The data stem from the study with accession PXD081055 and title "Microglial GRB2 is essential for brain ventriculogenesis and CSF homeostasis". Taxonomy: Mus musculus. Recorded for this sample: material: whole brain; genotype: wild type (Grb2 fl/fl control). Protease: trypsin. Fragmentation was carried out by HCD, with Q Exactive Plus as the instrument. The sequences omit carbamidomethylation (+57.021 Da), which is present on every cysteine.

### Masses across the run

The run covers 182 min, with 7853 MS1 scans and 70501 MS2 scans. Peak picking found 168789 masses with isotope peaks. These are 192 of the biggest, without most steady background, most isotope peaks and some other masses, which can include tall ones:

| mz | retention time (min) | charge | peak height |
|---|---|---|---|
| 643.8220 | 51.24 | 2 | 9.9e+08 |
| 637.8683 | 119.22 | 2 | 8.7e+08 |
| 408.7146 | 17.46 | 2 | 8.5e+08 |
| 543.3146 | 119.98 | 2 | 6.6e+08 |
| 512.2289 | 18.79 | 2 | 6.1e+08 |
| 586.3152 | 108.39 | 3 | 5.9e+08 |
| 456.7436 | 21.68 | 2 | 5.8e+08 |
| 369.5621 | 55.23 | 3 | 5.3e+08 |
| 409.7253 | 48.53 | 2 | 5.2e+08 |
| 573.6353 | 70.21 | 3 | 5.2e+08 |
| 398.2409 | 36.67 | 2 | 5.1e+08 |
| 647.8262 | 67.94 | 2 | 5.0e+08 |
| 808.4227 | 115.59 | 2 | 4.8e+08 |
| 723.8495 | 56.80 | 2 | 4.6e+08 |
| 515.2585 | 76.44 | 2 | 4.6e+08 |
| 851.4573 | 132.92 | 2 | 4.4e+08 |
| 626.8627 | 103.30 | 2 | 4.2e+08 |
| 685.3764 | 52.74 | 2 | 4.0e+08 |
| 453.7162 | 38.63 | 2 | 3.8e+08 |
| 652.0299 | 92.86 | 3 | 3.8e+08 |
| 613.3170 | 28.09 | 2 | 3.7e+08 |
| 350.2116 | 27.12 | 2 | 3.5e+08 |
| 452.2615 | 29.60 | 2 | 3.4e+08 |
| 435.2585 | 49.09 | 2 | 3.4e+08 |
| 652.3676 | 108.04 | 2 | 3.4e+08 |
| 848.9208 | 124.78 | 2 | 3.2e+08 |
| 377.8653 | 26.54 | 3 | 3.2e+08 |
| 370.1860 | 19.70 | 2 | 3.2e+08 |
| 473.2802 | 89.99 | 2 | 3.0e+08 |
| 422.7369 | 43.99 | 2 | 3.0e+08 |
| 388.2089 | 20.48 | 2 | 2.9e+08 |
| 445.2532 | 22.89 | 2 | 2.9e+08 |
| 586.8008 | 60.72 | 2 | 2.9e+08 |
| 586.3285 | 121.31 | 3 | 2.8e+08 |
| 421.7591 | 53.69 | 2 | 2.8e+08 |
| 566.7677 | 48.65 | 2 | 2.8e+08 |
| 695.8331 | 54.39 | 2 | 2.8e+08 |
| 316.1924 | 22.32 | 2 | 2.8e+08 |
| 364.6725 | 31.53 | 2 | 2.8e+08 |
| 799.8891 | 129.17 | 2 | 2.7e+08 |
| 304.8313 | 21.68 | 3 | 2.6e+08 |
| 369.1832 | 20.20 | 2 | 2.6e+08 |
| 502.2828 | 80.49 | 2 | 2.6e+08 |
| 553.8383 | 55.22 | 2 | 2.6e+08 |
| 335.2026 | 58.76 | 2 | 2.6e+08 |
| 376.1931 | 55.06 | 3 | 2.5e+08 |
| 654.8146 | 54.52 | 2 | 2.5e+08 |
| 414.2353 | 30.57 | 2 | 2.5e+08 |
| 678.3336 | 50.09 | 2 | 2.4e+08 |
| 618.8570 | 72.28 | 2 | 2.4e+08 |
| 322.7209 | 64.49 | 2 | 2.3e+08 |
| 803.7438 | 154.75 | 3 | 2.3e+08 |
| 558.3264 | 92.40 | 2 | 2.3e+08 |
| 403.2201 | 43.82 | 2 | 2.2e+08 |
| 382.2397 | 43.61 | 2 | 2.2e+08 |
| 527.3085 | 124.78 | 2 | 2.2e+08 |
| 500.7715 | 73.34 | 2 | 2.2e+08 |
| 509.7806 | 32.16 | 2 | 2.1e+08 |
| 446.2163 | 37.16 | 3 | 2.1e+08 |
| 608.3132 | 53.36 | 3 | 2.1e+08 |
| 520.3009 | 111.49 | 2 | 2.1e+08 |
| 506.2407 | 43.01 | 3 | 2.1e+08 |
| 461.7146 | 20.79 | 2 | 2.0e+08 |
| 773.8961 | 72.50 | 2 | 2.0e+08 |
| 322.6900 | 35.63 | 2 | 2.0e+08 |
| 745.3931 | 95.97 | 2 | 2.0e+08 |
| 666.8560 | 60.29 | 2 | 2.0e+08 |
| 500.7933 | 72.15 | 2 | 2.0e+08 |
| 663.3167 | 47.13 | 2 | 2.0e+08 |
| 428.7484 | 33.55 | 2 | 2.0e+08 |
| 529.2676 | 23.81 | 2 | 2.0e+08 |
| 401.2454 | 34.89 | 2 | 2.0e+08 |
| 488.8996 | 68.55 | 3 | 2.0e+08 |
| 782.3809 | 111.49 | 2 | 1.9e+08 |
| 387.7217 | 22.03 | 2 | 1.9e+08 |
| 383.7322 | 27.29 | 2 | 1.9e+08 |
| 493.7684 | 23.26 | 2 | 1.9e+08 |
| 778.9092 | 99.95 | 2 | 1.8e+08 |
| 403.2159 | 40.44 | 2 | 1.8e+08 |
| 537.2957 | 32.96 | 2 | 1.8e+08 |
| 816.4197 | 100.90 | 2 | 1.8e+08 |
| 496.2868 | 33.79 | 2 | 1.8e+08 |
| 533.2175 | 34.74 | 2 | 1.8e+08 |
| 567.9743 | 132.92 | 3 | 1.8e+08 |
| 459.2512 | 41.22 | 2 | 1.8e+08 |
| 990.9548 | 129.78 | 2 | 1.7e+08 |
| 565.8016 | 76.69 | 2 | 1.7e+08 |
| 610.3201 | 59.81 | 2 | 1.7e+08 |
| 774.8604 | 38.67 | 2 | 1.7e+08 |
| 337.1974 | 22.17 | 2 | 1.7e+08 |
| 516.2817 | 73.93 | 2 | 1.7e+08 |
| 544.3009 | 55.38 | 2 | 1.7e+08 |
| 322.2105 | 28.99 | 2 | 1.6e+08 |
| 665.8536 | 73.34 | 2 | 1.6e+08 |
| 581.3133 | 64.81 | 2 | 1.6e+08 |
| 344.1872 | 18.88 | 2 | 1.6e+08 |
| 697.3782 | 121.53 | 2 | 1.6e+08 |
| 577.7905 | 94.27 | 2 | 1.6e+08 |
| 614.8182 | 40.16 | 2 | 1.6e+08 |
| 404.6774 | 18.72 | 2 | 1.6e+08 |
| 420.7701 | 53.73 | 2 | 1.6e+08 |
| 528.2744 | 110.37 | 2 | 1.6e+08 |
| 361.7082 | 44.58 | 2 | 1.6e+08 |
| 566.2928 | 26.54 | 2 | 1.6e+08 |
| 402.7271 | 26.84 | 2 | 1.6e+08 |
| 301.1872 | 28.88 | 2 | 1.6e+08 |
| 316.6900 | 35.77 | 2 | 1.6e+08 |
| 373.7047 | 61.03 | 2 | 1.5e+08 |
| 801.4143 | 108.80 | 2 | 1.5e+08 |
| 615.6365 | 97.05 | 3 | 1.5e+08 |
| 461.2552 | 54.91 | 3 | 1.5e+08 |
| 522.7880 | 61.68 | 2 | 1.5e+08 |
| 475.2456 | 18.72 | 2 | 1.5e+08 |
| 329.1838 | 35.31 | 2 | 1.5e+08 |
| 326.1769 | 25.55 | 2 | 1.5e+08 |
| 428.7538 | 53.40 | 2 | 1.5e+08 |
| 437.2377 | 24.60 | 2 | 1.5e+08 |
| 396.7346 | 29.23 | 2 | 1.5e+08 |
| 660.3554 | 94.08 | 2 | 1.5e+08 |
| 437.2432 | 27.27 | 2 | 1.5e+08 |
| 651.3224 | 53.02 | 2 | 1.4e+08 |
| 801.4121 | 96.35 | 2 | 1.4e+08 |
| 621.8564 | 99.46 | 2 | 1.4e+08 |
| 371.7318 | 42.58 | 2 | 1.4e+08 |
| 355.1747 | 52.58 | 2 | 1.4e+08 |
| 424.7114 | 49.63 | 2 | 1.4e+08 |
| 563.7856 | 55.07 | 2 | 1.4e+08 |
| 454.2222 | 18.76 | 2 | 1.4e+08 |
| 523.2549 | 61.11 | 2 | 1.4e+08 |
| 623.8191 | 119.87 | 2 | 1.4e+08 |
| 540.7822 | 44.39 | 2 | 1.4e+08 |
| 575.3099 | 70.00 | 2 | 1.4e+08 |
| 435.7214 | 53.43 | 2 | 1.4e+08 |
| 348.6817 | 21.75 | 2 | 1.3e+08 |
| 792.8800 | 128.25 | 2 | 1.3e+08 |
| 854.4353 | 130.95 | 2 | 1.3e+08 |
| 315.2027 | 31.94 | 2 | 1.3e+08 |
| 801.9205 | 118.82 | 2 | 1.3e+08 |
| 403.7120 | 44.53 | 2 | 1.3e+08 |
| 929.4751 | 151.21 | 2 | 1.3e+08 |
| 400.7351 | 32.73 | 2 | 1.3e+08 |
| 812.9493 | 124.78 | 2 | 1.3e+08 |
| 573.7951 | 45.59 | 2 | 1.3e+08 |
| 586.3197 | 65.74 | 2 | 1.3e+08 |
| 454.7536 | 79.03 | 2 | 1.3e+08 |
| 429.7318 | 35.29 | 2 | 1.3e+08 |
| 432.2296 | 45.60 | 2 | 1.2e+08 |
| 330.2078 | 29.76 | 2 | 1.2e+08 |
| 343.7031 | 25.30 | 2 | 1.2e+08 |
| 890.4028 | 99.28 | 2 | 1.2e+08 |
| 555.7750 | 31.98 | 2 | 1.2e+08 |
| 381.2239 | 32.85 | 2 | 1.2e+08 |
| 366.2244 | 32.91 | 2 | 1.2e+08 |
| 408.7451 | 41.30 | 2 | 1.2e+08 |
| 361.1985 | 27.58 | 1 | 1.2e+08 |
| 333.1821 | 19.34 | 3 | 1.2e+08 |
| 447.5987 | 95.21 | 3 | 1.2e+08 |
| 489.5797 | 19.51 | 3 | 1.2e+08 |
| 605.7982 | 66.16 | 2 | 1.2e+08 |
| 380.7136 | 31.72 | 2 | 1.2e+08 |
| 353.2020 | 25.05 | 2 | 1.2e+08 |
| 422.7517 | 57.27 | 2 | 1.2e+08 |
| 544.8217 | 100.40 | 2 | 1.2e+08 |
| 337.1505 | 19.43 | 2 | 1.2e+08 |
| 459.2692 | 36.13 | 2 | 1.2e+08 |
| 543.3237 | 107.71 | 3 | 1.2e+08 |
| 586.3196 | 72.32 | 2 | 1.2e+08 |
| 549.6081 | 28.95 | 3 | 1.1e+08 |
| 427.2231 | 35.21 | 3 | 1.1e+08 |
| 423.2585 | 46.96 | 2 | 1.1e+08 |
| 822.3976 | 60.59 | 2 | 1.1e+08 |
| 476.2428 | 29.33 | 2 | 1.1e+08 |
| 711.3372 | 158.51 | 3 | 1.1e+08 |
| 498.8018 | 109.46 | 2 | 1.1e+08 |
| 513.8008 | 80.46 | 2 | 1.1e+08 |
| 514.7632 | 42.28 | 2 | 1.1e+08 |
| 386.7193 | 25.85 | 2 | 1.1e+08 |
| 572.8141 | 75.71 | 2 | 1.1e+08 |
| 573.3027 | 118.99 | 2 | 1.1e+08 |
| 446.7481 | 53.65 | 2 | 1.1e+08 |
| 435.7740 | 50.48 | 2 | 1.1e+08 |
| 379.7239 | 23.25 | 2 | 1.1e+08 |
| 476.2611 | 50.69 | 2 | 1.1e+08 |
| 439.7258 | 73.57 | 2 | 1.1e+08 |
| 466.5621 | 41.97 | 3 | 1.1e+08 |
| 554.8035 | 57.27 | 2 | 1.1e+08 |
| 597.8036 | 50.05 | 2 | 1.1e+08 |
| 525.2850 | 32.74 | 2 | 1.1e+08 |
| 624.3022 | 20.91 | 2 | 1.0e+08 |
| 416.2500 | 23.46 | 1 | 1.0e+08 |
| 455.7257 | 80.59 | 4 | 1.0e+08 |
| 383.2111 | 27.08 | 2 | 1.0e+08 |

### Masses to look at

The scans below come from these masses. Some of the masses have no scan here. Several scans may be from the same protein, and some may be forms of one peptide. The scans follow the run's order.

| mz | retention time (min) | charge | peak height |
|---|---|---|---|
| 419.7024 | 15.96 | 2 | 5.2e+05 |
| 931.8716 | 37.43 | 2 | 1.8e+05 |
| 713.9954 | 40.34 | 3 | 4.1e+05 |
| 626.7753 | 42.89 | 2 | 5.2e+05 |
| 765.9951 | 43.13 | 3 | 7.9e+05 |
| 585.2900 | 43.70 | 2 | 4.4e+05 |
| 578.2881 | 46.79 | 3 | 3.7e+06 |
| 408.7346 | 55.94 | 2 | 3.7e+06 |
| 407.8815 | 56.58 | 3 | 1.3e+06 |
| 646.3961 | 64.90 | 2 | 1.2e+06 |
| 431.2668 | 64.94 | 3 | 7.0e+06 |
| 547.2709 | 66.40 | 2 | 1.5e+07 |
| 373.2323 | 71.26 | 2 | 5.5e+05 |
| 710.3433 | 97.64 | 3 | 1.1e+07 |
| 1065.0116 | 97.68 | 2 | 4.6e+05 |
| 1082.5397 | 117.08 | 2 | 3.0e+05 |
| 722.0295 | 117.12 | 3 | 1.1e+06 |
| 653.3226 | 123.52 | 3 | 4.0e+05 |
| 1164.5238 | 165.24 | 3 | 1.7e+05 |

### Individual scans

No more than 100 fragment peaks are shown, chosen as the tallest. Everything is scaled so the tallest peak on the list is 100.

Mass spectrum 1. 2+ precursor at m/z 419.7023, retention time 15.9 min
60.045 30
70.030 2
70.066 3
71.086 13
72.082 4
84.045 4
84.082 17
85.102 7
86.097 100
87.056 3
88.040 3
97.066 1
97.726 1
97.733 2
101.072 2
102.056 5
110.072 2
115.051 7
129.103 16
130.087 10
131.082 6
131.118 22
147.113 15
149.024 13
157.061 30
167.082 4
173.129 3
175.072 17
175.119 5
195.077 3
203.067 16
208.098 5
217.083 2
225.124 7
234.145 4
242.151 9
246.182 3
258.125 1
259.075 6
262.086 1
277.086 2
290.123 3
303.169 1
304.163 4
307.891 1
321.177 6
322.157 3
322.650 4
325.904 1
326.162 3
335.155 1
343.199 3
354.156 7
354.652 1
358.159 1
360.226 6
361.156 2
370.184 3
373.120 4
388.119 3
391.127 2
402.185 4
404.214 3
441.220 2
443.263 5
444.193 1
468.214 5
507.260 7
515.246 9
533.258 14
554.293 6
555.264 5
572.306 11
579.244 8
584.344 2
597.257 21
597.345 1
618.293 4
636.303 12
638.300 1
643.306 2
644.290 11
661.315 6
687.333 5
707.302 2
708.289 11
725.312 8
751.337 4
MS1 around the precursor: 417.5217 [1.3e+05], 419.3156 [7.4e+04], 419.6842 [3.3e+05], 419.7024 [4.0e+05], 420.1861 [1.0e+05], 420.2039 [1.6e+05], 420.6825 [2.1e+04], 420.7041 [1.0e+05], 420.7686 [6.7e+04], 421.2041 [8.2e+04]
Suggested sequence: LQEM(ox)SSK
Posterior probability: 0.99
Fragment annotation: imm S (60.045); imm E-H2O (84.045); imm K-NH3 (84.082); imm L/I (86.097); imm Q (101.072); imm E (102.056); y(1)-H2O+ (129.103); y(1)-NH3+ (130.087); y(1)+ (147.113); b(2)-NH3+ (225.124); y(2)+ (234.145); b(2)+ (242.151); y(5)-H2O++ (290.123); y(3)-H2O+ (303.169); y(3)+ (321.177); a(3)+ (343.199); y(6)-H2O++ (354.156); y(6)-NH3++ (354.652); y(4)-CH4SO+ (404.214); y(4)+ (468.214); y(5)-CH4SO+ (533.258); y(5)-H2O+ (579.244); y(5)+ (597.257); y(6)-CH4SO+ (661.315); y(6)-H2O+ (707.302); y(6)-NH3+ (708.289); y(6)+ (725.312)

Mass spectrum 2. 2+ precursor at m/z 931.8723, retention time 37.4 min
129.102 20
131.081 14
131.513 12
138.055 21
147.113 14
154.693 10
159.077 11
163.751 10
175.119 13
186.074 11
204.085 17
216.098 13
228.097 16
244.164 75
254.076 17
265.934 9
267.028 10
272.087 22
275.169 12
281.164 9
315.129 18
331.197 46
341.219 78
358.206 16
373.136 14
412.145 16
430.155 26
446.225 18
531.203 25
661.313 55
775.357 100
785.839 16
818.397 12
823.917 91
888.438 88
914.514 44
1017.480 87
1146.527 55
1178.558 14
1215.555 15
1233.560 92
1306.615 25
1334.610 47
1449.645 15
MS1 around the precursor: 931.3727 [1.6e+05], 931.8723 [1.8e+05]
Suggested sequence: not identified

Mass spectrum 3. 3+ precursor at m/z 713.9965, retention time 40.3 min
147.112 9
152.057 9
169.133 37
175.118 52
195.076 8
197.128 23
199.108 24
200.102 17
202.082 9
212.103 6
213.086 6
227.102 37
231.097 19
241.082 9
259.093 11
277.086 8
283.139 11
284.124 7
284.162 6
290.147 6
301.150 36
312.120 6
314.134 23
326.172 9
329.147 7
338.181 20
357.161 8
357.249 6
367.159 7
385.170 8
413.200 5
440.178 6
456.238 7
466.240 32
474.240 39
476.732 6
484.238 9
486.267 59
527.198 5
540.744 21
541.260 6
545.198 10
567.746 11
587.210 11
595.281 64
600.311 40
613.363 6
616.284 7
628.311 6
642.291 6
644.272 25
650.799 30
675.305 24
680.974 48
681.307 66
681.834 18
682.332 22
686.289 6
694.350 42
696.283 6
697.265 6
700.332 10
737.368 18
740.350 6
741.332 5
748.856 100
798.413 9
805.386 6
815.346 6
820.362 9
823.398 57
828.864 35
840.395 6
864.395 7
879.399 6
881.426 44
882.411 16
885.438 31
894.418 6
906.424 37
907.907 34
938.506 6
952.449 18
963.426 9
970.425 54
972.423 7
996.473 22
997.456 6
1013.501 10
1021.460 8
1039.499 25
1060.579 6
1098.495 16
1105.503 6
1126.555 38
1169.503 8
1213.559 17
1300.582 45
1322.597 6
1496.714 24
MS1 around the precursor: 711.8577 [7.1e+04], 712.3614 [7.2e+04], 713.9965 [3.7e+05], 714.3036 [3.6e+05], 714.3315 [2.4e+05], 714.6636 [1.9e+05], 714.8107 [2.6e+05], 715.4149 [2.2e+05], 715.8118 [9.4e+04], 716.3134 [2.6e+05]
Suggested sequence: VPESACPVSSSSAGSHNPVDR
Posterior probability: 0.99
Fragment annotation: a(2)+ (169.133); y(1)+ (175.118); b(2)+ (197.128); PVS internal (284.162); y(2)+ (290.147); PES internal (314.134); b(3)+ (326.172); CPV internal (357.161); PESA internal (385.170); b(4)+ (413.200); y(9)++ (476.732); b(5)+ (484.238); y(4)+ (486.267); y(5)+ (600.311); y(13)-NH3++ (642.291); b(6)+ (644.272); y(13)++ (650.799); y(20)+++ (680.974); y(20)+++ isotope (681.307); y(14)++ (700.332); y(6)+ (737.368); y(15)-NH3++ (740.350); b(7)+ (741.332); y(15)++ (748.856); y(16)-NH3++ (820.362); y(16)++ (828.864); b(8)+ (840.395); y(17)++ (864.395); y(8)+ (881.426); y(18)++ (907.907); y(9)+ (952.449); y(19)-H2O++ (963.426); y(19)++ (972.423); y(10)+ (1039.499); y(12)+ (1213.559); y(13)+ (1300.582); y(15)+ (1496.714)
Probably co-isolated: EEAQM(ox)EVEQYR (2+, m/z 714.31): b(2)+ (259.093); y(2)+ (338.181); y(3)+ (466.240); y(4)+ (595.281); y(5)+ (694.350); y(6)+ (823.398); y(7)+ (970.425); y(8)+ (1098.495)

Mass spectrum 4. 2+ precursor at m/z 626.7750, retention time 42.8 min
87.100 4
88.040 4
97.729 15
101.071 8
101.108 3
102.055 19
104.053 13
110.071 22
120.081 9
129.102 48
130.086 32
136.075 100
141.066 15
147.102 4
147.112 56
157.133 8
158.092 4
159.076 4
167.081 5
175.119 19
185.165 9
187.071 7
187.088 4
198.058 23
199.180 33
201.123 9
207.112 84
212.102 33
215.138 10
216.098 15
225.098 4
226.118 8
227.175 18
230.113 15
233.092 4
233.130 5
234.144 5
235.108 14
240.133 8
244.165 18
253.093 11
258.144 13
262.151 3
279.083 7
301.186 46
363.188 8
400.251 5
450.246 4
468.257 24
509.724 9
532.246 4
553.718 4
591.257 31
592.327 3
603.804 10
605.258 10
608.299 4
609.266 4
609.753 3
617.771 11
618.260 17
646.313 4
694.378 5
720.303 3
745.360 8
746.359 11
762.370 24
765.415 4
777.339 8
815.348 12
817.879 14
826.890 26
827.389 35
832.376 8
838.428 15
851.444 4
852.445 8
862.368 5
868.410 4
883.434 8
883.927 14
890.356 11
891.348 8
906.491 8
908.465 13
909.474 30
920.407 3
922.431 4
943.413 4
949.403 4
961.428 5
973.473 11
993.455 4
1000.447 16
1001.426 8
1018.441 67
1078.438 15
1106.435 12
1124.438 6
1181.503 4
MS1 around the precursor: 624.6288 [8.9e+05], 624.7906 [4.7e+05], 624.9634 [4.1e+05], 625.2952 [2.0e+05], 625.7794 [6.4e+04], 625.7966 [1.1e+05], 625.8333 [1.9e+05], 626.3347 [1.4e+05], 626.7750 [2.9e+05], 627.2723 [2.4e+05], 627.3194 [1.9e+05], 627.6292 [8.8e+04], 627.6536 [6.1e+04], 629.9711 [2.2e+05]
Suggested sequence: unidentified

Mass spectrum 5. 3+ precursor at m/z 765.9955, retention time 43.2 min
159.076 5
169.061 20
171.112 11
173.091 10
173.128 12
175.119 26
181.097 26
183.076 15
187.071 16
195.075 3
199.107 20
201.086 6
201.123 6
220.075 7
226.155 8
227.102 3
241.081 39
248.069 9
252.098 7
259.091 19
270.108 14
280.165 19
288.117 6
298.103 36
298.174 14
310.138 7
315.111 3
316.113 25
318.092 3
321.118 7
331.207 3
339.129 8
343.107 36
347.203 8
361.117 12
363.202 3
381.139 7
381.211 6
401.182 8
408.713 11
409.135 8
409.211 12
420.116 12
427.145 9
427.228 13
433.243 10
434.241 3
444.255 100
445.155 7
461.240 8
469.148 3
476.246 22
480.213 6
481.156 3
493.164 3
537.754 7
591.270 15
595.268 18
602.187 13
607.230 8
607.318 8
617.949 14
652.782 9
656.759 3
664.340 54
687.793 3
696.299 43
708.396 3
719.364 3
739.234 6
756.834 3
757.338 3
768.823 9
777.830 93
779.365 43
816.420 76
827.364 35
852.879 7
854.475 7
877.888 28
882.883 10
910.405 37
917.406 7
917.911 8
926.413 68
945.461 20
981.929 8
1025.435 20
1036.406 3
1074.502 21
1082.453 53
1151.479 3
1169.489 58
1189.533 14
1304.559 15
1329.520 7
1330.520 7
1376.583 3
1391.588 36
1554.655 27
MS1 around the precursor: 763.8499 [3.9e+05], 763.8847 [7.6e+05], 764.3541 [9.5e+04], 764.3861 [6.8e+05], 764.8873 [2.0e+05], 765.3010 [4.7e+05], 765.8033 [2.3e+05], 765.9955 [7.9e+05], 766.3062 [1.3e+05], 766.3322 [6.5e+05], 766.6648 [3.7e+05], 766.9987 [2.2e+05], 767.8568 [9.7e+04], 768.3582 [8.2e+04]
Suggested sequence: EGEEPTVYSDDEEPKDETAR
Posterior probability: 0.99
Fragment annotation: a(2)+ (159.076); b(2)-H2O+ (169.061); PT-CO internal (171.112); TA internal (173.091); TV-CO internal (173.128); y(1)+ (175.119); PT-H2O internal (181.097); b(2)+ (187.071); PT internal (199.107); TV internal (201.123); PK internal (226.155); EP internal (227.102); EE-H2O internal (241.081); EE internal (259.091); PTV-H2O internal (280.165); a(3)+ (288.117); b(3)-H2O+ (298.103); PTV internal (298.174); b(3)+ (316.113); SDD internal (318.092); y(3)+ (347.203); y(7)++ (408.713); y(7)++ isotope (409.211); b(4)-H2O+ (427.145); b(4)+ (445.155); PTVY internal (461.240); y(4)+ (476.246); YSDD internal (481.156); y(9)++ (537.754); y(5)+ (591.270); y(10)++ (595.268); y(11)++ (652.782); y(12)++ (696.299); y(6)+ (719.364); y(13)-H2O++ (768.823); y(13)++ (777.830); y(7)+ (816.420); y(14)++ (827.364); y(15)++ (877.888); y(16)-H2O++ (917.406); y(16)-H2O++ isotope (917.911); y(16)++ (926.413); y(8)+ (945.461); y(17)-H2O++ (981.929); y(9)+ (1074.502); y(10)+ (1189.533); y(11)+ (1304.559); y(12)+ (1391.588); y(13)+ (1554.655)

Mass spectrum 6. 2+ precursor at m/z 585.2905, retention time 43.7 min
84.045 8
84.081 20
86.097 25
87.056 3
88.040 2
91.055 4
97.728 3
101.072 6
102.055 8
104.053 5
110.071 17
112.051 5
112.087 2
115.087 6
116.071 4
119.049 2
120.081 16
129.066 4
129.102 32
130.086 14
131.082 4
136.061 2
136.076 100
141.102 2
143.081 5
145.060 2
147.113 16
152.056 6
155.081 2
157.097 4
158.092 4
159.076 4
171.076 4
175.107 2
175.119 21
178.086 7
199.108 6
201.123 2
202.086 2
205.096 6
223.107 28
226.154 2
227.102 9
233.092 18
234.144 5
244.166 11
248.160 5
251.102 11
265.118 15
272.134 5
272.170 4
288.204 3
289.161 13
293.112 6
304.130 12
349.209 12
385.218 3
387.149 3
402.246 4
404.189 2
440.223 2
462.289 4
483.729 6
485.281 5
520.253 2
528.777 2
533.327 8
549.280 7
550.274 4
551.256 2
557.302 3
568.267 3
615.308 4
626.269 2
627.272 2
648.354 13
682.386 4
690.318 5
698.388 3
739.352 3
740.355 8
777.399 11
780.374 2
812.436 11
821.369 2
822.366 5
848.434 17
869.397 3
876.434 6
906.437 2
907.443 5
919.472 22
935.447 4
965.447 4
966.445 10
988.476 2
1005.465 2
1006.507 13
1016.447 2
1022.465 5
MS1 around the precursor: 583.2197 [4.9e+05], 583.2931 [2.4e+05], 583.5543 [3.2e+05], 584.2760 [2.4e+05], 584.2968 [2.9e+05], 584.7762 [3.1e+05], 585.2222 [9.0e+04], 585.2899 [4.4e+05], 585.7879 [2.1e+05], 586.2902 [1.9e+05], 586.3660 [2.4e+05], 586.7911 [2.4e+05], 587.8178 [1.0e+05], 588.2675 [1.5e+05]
Suggested sequence: YSAAEDALTTK
Posterior probability: 0.99
Fragment annotation: imm E-H2O (84.045); imm K-NH3 (84.081); imm L/I (86.097); imm D (88.040); imm E (102.055); AA-CO internal (115.087); y(1)-H2O+ (129.102); y(1)-NH3+ (130.086); SA-CO internal (131.082); imm Y (136.076); AA internal (143.081); y(1)+ (147.113); SA internal (159.076); a(2)+ (223.107); b(2)-H2O+ (233.092); y(2)+ (248.160); b(2)+ (251.102); b(3)-H2O+ (304.130); y(3)+ (349.209); AAED internal (387.149); y(4)+ (462.289); y(5)+ (533.327); y(6)+ (648.354); y(7)+ (777.399); b(8)+ (821.369); y(8)+ (848.434); y(9)+ (919.472); b(10)-H2O+ (1005.465); y(10)+ (1006.507)

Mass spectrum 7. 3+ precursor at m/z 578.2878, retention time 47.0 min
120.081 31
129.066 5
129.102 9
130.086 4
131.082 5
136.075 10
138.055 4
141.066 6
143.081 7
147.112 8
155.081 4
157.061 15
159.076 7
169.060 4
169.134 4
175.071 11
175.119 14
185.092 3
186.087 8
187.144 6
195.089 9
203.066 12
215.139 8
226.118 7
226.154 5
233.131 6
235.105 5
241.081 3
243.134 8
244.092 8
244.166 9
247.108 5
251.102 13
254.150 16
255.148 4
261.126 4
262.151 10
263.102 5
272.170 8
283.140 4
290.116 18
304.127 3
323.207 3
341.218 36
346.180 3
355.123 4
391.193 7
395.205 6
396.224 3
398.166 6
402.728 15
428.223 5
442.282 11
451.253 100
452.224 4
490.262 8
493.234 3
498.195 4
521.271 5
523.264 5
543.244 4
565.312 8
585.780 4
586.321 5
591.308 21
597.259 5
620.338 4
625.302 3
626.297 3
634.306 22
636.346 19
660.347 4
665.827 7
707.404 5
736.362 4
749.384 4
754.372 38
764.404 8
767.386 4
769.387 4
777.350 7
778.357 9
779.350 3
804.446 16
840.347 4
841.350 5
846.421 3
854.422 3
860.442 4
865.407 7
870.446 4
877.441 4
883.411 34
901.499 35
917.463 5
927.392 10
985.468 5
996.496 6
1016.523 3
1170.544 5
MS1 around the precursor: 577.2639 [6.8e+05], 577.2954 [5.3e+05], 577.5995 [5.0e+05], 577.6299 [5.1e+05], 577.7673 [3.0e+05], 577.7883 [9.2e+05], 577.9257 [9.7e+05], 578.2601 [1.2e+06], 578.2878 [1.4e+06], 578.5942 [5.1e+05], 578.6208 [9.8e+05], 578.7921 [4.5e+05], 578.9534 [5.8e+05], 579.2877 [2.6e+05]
Suggested sequence: AAM(ox)LGQEDPPQHGLPR
Posterior probability: 0.99
Fragment annotation: b(2)+ (143.081); y(1)+ (175.119); b(3)-CH4SO+ (226.118); y(2)-NH3+ (255.148); y(2)+ (272.170); b(3)+ (290.116); b(5)-CH4SO+ (396.224); y(7)++ (402.728); y(4)+ (442.282); y(8)++ (451.253); y(12)++ (665.827); y(7)+ (804.446); b(9)-CH4SO+ (865.407); y(8)+ (901.499); y(9)+ (1016.523)
Probably co-isolated: GHTDSVQDISFDHSGK (3+, m/z 577.26): y(1)+ (147.112); b(2)+ (195.089); y(4)+ (428.223); b(5)+ (498.195); b(6)+ (597.259); y(7)+ (777.350); b(8)+ (840.347)

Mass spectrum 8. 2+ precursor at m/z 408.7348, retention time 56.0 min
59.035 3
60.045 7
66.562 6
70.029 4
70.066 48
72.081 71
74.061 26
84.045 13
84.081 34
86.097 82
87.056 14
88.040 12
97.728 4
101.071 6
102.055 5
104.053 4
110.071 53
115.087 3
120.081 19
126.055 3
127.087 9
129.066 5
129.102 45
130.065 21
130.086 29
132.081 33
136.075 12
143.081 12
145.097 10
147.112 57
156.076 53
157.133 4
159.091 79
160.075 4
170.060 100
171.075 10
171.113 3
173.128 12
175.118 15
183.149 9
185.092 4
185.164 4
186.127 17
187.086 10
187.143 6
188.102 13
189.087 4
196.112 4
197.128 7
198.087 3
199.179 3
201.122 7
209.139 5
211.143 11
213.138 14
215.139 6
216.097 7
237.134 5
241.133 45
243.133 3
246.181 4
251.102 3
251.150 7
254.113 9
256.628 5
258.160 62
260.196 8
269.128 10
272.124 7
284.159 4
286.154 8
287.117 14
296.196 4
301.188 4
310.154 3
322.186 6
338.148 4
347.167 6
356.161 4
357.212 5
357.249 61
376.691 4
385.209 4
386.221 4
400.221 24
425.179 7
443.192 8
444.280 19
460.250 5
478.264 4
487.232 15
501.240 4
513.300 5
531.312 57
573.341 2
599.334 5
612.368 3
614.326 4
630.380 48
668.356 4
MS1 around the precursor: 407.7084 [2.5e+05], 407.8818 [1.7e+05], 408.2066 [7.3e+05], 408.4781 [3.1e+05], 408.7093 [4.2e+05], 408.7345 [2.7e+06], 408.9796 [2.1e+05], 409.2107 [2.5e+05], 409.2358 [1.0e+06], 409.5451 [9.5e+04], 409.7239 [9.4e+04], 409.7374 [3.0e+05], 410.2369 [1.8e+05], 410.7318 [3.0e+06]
Suggested sequence: WVSSPLK
Posterior probability: 0.99
Fragment annotation: imm S (60.045); imm P (70.066); imm V (72.081); imm K-NH3 (84.081); imm L/I (86.097); y(1)-H2O+ (129.102); y(1)-NH3+ (130.086); y(1)+ (147.112); imm W (159.091); PL-CO internal (183.149); SP internal (185.092); PL internal (211.143); SSP-H2O internal (254.113); a(2)+ (258.160); y(2)+ (260.196); SSP internal (272.124); b(2)+ (286.154); y(3)+ (357.249); SSPL internal (385.209); precursor-NH3++ (400.221); y(4)+ (444.280); y(5)-H2O+ (513.300); y(5)+ (531.312); y(6)-H2O+ (612.368); y(6)+ (630.380)

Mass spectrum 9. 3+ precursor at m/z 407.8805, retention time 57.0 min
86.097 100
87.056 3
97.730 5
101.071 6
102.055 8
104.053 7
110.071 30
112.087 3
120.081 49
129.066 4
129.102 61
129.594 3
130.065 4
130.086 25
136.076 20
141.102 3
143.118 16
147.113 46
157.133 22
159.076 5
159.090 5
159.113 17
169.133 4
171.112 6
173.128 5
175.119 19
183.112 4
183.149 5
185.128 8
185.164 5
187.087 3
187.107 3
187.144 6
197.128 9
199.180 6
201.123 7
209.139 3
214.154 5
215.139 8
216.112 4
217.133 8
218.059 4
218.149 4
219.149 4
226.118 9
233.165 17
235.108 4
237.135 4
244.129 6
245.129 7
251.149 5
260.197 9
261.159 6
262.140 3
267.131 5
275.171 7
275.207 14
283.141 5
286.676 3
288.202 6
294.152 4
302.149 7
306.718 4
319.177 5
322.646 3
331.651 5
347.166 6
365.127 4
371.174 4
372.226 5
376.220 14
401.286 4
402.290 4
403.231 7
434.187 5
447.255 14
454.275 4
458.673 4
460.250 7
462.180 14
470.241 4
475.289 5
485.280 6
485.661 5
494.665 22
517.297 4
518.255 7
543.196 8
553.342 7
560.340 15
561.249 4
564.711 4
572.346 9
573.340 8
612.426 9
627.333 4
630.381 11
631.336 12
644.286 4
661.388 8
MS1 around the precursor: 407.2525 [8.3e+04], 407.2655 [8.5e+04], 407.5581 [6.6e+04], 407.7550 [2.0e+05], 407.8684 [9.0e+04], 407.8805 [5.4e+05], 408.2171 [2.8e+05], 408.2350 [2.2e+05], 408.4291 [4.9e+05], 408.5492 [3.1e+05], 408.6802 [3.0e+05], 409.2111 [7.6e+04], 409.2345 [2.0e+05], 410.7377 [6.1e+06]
Suggested sequence: PFGCVTLGDKK
Posterior probability: 0.99
Fragment annotation: imm L/I (86.097); imm F (120.081); y(1)-H2O+ (129.102); y(2)-NH3++ (129.594); y(1)-NH3+ (130.086); y(1)+ (147.113); y(3)-NH3++ (187.107); a(2)+ (217.133); b(2)+ (245.129); y(2)+ (275.207); b(3)+ (302.149); FGC internal (365.127); y(3)-H2O+ (372.226); a(4)+ (434.187); y(4)+ (447.255); b(4)+ (462.180); y(5)+ (560.340); b(5)+ (561.249); b(6)-H2O+ (644.286); y(6)+ (661.388)

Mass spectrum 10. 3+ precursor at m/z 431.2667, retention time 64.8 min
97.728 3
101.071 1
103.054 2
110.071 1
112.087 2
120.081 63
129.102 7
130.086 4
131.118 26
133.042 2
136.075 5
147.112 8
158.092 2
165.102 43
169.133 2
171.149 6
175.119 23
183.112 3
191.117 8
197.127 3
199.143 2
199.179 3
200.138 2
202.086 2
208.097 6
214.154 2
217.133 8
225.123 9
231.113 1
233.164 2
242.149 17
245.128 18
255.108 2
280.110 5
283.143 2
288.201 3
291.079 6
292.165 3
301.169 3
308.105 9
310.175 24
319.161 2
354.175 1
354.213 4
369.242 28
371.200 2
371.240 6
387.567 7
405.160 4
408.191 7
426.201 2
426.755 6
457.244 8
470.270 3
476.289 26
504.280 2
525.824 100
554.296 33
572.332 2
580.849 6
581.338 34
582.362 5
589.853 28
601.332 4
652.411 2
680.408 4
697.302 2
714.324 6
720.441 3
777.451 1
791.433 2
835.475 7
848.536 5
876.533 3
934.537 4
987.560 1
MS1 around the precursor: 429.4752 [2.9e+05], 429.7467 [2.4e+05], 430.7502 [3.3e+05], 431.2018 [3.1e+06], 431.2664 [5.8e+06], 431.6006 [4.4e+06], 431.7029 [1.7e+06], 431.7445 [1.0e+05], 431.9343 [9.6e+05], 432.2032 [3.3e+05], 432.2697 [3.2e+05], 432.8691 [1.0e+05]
Suggested sequence: LQVVDRPLPVR
Posterior probability: 0.99
Fragment annotation: imm Q (101.071); imm R-NH3 (112.087); y(1)-NH3+ (158.092); PV-CO internal (169.133); VV-CO internal (171.149); y(1)+ (175.119); PV internal (197.127); VV internal (199.143); a(2)+ (214.154); b(2)-NH3+ (225.123); b(2)+ (242.149); y(3)-NH3+ (354.213); y(6)++ (369.242); VDR internal (371.200); y(3)+ (371.240); y(7)++ (426.755); VVDR internal (470.270); y(8)++ (476.289); y(9)++ (525.824); y(10)-H2O++ (580.849); y(10)-NH3++ (581.338); y(10)++ (589.853); b(7)-NH3+ (791.433); y(7)-NH3+ (835.475); y(8)-NH3+ (934.537)

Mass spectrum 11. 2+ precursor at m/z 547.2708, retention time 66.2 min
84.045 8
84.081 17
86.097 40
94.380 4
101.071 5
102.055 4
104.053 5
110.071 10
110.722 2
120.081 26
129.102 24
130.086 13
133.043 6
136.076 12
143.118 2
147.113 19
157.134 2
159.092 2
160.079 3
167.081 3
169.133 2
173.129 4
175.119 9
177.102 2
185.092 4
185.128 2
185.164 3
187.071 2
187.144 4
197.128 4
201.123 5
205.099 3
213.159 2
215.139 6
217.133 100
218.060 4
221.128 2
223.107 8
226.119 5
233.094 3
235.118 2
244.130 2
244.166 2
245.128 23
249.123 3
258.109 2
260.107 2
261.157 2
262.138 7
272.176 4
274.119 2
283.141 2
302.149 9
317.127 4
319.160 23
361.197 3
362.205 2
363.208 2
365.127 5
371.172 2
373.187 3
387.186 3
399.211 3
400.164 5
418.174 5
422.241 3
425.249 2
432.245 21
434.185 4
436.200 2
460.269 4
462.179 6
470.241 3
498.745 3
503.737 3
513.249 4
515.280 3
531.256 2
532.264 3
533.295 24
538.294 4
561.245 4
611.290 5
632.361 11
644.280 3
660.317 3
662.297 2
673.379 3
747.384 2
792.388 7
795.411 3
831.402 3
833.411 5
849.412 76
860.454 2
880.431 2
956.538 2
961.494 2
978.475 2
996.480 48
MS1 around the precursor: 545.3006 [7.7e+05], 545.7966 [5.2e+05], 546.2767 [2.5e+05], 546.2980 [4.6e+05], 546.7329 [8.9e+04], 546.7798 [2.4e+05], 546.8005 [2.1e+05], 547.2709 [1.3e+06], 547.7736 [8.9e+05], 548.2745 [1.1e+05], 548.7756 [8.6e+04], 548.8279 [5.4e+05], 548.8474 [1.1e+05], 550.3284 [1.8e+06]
Relative to scan 9, this peptide measures about 128.09 Da lighter. Recurring here: that scan's b(2)+, b(3)+, b(4)+, b(5)+ and y(1)+. Moved by the same mass: that scan's y(4)+ to 319.160 (y(3)+ here), y(5)+ to 432.245 (y(4)+ here), y(6)+ to 533.295 (y(5)+ here).
Suggested sequence: PFGCVTLGDK
Posterior probability: 0.99
Fragment annotation: imm K-NH3 (84.081); imm L/I (86.097); imm F (120.081); y(1)-H2O+ (129.102); y(1)-NH3+ (130.086); imm C(cam) (133.043); y(1)+ (147.113); VT-CO internal (173.129); FG-CO internal (177.102); TL-CO internal (187.144); TL-H2O internal (197.128); VT internal (201.123); FG internal (205.099); TL internal (215.139); a(2)+ (217.133); GC internal (218.060); y(2)-H2O+ (244.130); b(2)+ (245.128); CV internal (260.107); y(2)+ (262.138); b(3)+ (302.149); GCV internal (317.127); y(3)+ (319.160); FGC internal (365.127); TLGD internal (387.186); GCVT internal (418.174); y(4)+ (432.245); a(4)+ (434.185); b(4)+ (462.179); y(9)++ (498.745); y(5)-H2O+ (515.280); y(5)+ (533.295); b(5)+ (561.245); y(6)+ (632.361); b(6)-H2O+ (644.280); b(6)+ (662.297); y(7)+ (792.388); y(8)-H2O+ (831.402); y(8)+ (849.412); y(9)-H2O+ (978.475); y(9)+ (996.480)

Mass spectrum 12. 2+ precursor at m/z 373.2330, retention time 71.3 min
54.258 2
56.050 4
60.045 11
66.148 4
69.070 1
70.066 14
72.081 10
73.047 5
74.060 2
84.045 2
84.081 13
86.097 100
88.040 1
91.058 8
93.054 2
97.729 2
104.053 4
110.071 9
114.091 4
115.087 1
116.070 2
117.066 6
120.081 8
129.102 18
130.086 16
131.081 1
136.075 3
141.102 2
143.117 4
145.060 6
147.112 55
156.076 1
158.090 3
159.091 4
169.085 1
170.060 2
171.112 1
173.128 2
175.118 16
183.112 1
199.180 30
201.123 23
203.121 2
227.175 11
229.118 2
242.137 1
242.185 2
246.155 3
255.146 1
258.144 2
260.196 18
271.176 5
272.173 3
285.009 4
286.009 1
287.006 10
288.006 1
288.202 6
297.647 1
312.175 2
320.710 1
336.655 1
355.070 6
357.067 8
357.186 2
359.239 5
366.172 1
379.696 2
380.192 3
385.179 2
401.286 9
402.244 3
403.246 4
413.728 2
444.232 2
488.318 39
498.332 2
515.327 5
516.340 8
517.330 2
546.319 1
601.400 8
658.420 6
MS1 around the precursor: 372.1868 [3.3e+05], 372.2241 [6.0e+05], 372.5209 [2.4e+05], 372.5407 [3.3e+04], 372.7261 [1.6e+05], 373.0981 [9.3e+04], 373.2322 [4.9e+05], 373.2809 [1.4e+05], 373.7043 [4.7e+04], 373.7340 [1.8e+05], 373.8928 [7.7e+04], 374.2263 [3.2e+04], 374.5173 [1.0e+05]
Suggested sequence: SGLSLLR
Posterior probability: 0.98
Fragment annotation: a(1)+ (60.045); imm L/I (86.097); a(2)+ (117.066); b(2)+ (145.060); y(1)-NH3+ (158.090); y(1)+ (175.118); b(3)+ (258.144); y(2)-NH3+ (271.176); y(2)+ (288.202); y(6)-H2O++ (320.710); y(3)+ (401.286); y(4)+ (488.318); y(5)+ (601.400); y(6)+ (658.420)

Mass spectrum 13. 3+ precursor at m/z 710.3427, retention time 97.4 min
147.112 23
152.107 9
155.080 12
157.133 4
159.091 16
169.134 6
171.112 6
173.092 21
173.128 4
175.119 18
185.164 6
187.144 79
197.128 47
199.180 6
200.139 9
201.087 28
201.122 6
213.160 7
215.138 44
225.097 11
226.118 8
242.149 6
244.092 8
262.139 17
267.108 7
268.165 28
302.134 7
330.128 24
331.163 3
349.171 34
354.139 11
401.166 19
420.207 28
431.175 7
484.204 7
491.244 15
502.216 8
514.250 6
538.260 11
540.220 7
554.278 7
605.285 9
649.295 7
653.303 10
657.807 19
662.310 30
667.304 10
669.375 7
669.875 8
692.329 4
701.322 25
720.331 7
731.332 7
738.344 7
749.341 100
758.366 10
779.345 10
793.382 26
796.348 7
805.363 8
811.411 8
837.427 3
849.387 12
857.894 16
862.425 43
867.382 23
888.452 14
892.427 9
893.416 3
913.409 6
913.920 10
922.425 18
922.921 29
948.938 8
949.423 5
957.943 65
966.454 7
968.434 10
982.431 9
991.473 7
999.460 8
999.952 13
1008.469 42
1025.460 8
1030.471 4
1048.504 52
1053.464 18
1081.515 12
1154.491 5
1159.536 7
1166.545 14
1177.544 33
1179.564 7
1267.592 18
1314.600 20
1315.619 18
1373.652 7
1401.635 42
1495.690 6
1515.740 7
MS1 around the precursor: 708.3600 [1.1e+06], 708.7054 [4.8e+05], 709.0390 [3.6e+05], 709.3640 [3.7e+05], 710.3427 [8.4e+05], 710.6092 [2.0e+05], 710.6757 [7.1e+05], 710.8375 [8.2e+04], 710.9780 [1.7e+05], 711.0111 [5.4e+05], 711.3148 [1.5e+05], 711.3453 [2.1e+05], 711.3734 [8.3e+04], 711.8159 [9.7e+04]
Suggested sequence: ITAEEAISHEWISGNAASDK
Posterior probability: 0.99
Fragment annotation: y(1)+ (147.112); TA-H2O internal (155.080); imm W (159.091); TA internal (173.092); IS-CO internal (173.128); a(2)+ (187.144); b(2)-H2O+ (197.128); AE internal (201.087); IS internal (201.122); b(2)+ (215.138); SH internal (225.097); y(2)+ (262.139); HE internal (267.108); b(3)-H2O+ (268.165); TAE internal (302.134); AEE internal (330.128); y(3)-H2O+ (331.163); y(3)+ (349.171); SHE internal (354.139); AEEA internal (401.166); y(4)+ (420.207); TAEE internal (431.175); y(5)+ (491.244); SHEW internal (540.220); y(6)+ (605.285); y(12)-NH3++ (649.295); y(12)++ (657.807); y(7)+ (662.310); y(13)++ (701.322); y(8)-H2O+ (731.332); y(8)+ (749.341); y(15)++ (793.382); y(16)-NH3++ (849.387); y(9)+ (862.425); y(17)-NH3++ (913.920); y(17)++ (922.425); y(17)++ isotope (922.921); y(18)-H2O++ (948.938); y(18)-NH3++ (949.423); y(18)++ (957.943); y(19)-H2O++ (999.460); y(19)-NH3++ (999.952); y(19)++ (1008.469); y(10)+ (1048.504); b(10)+ (1081.515); y(11)-H2O+ (1159.536); y(11)+ (1177.544); b(11)+ (1267.592); y(12)+ (1314.600); y(13)+ (1401.635)

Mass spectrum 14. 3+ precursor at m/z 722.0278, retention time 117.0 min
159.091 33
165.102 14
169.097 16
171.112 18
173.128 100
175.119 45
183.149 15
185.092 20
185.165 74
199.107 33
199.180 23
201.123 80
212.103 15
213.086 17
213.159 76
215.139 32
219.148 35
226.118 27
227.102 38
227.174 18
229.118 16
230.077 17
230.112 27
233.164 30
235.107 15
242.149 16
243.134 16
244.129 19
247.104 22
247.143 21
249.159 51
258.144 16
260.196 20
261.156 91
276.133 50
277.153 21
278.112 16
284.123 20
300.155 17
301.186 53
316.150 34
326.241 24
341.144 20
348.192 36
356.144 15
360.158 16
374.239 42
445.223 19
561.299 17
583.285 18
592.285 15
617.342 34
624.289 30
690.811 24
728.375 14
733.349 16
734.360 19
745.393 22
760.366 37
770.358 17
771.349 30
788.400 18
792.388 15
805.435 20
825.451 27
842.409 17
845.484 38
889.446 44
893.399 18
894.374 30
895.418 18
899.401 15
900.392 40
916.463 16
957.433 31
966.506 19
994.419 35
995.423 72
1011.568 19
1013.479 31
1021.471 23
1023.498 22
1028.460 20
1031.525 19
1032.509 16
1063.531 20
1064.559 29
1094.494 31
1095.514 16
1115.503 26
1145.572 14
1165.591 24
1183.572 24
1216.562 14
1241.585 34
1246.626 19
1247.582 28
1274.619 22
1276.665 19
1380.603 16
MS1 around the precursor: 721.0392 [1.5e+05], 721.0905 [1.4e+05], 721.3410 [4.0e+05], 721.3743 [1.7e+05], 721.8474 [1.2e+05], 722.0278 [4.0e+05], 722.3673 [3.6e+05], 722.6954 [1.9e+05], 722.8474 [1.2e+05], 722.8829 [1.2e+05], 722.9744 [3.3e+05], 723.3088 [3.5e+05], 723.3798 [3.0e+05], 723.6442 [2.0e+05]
Suggested sequence: VLLFQTQSPEEM(ox)QGWINK
Posterior probability: 0.90
Fragment annotation: imm W (159.091); a(2)+ (185.165); b(2)+ (213.159); y(2)-NH3+ (244.129); y(2)+ (261.156); b(3)+ (326.241); y(3)+ (374.239); y(10)-CH4SO++ (592.285); y(5)+ (617.342); y(10)++ (624.289); y(6)-NH3+ (728.375); y(6)+ (745.393); y(8)+ (1021.471); y(10)-CH4SO+ (1183.572); y(10)+ (1247.582)

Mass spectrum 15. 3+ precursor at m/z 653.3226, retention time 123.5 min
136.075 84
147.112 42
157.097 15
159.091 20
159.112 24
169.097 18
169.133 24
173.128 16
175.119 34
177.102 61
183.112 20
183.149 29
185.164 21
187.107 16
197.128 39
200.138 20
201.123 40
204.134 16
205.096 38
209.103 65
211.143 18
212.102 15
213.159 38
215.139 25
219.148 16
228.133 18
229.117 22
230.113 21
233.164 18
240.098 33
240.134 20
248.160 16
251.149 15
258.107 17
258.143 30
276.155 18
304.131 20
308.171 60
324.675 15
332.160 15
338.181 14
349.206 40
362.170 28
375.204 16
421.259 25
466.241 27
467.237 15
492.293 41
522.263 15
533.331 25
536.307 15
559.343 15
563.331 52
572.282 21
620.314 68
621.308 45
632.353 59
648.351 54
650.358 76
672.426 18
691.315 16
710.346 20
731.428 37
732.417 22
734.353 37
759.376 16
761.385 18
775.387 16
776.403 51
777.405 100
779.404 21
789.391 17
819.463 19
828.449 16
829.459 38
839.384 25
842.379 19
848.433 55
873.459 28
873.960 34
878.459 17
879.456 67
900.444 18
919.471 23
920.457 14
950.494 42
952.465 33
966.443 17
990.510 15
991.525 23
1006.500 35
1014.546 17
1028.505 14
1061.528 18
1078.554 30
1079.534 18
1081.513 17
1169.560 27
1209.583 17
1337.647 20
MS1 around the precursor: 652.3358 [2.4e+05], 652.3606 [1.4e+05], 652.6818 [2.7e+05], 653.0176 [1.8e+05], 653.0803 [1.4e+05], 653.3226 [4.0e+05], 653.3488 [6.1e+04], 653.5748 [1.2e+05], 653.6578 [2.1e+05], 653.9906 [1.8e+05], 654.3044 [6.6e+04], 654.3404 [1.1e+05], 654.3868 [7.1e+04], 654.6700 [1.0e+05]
Compared with scan 6, this peptide measures about 788.38 Da heavier. The peaks in common include scan 6's y(2)+, y(3)+, y(5)+, y(6)+, y(7)+, y(8)+, y(9)+ and y(10)+.
Suggested sequence: GFLGVM(ox)PAYSAAEDALTTK
Posterior probability: 0.99
Fragment annotation: imm Y (136.075); y(1)+ (147.112); a(2)+ (177.102); b(2)+ (205.096); SAA-H2O internal (212.102); SAA internal (230.113); y(2)+ (248.160); GVM(ox) internal (304.131); PAY internal (332.160); y(3)+ (349.206); b(4)+ (375.204); y(5)+ (533.331); b(6)+ (621.308); y(6)+ (648.351); y(7)-H2O+ (759.376); y(7)+ (777.405); b(8)+ (789.391); y(8)+ (848.433); y(9)+ (919.471); b(9)+ (952.465); y(10)+ (1006.500); y(11)+ (1169.560); y(13)+ (1337.647)

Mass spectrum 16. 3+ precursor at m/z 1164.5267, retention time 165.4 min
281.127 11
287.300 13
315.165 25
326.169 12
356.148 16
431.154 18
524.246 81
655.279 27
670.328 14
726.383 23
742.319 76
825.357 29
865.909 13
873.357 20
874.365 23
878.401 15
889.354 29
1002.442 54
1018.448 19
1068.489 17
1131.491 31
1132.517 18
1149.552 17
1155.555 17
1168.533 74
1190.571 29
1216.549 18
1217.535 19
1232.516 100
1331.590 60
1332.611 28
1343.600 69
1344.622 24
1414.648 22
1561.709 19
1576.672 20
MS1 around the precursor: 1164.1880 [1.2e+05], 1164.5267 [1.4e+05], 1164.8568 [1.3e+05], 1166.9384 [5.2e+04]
Suggested sequence: SNLFEDATSALVTGQSYENMVTEIM(ox)SMGYER at M+2
Posterior probability: 0.90
Fragment annotation: b(3)+ (315.165); y(4)+ (524.246); y(5)+ (655.279); y(6)+ (742.319); y(7)-CH4SO+ (825.357); b(8)+ (878.401); y(7)+ (889.354); y(8)+ (1002.442); b(10)-H2O+ (1018.448); y(9)+ (1131.491); b(11)-NH3+ (1132.517); b(11)+ (1149.552); y(10)-CH4SO+ (1168.533); y(10)+ (1232.516); y(11)+ (1331.590); b(13)-NH3+ (1332.611); y(13)+ (1576.672)

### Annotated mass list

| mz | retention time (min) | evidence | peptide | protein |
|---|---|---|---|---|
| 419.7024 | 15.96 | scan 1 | LQEM(ox)SSK | Fasn |
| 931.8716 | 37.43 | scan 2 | no label | - |
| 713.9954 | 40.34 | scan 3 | VPESACPVSSSSAGSHNPVDR | Psd3 |
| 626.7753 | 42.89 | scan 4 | no label | - |
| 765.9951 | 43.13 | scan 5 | EGEEPTVYSDDEEPKDETAR | Pgrmc1 |
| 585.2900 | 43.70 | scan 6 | YSAAEDALTTK | Crym |
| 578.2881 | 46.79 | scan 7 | AAM(ox)LGQEDPPQHGLPR | Fasn |
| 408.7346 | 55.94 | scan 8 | WVSSPLK | Fasn (or a close relative) |
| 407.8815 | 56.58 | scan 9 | PFGCVTLGDKK | Camkv |
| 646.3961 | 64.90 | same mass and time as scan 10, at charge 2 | LQVVDRPLPVR | Fasn |
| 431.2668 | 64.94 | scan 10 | LQVVDRPLPVR | Fasn |
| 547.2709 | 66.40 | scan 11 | PFGCVTLGDK | Camkv |
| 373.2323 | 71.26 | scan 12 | SGLSLLR | Gcn1 (or a close relative) |
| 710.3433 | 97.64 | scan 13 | ITAEEAISHEWISGNAASDK | Camkv |
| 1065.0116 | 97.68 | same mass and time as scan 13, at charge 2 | ITAEEAISHEWISGNAASDK | Camkv |
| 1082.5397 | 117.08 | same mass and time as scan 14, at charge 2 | VLLFQTQSPEEM(ox)QGWINK | Psd3 |
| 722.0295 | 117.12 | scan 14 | VLLFQTQSPEEM(ox)QGWINK | Psd3 |
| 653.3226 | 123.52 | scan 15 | GFLGVM(ox)PAYSAAEDALTTK | Crym |
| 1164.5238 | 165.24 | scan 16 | SNLFEDATSALVTGQSYENMVTEIM(ox)SMGYER at M+2 | Rad23b |

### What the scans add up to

- Scans 1, 7, 8 and 10: 4 peptides of Fatty acid synthase (Fasn, P19096). These scans cover residues 374-384, 1160-1175, 1539-1545 and 2181-2187 of its 2504 residues. 1 of the peptides could also come from a close relative.
- Scans 3 and 14: 2 peptides of PH and SEC7 domain-containing protein 3 (Psd3, Q2PFD7). These scans cover residues 237-257 and 864-881 of its 1037 residues.
- Scans 6 and 15: 2 peptides of Ketimine reductase mu-crystallin (Crym, O54983). These scans cover residues 57-75 of its 313 residues.
- Scans 9, 11 and 13: 3 peptides of CaM kinase-like vesicle-associated protein (Camkv, Q3UHL1). These scans cover residues 2-12 and 275-294 of its 512 residues.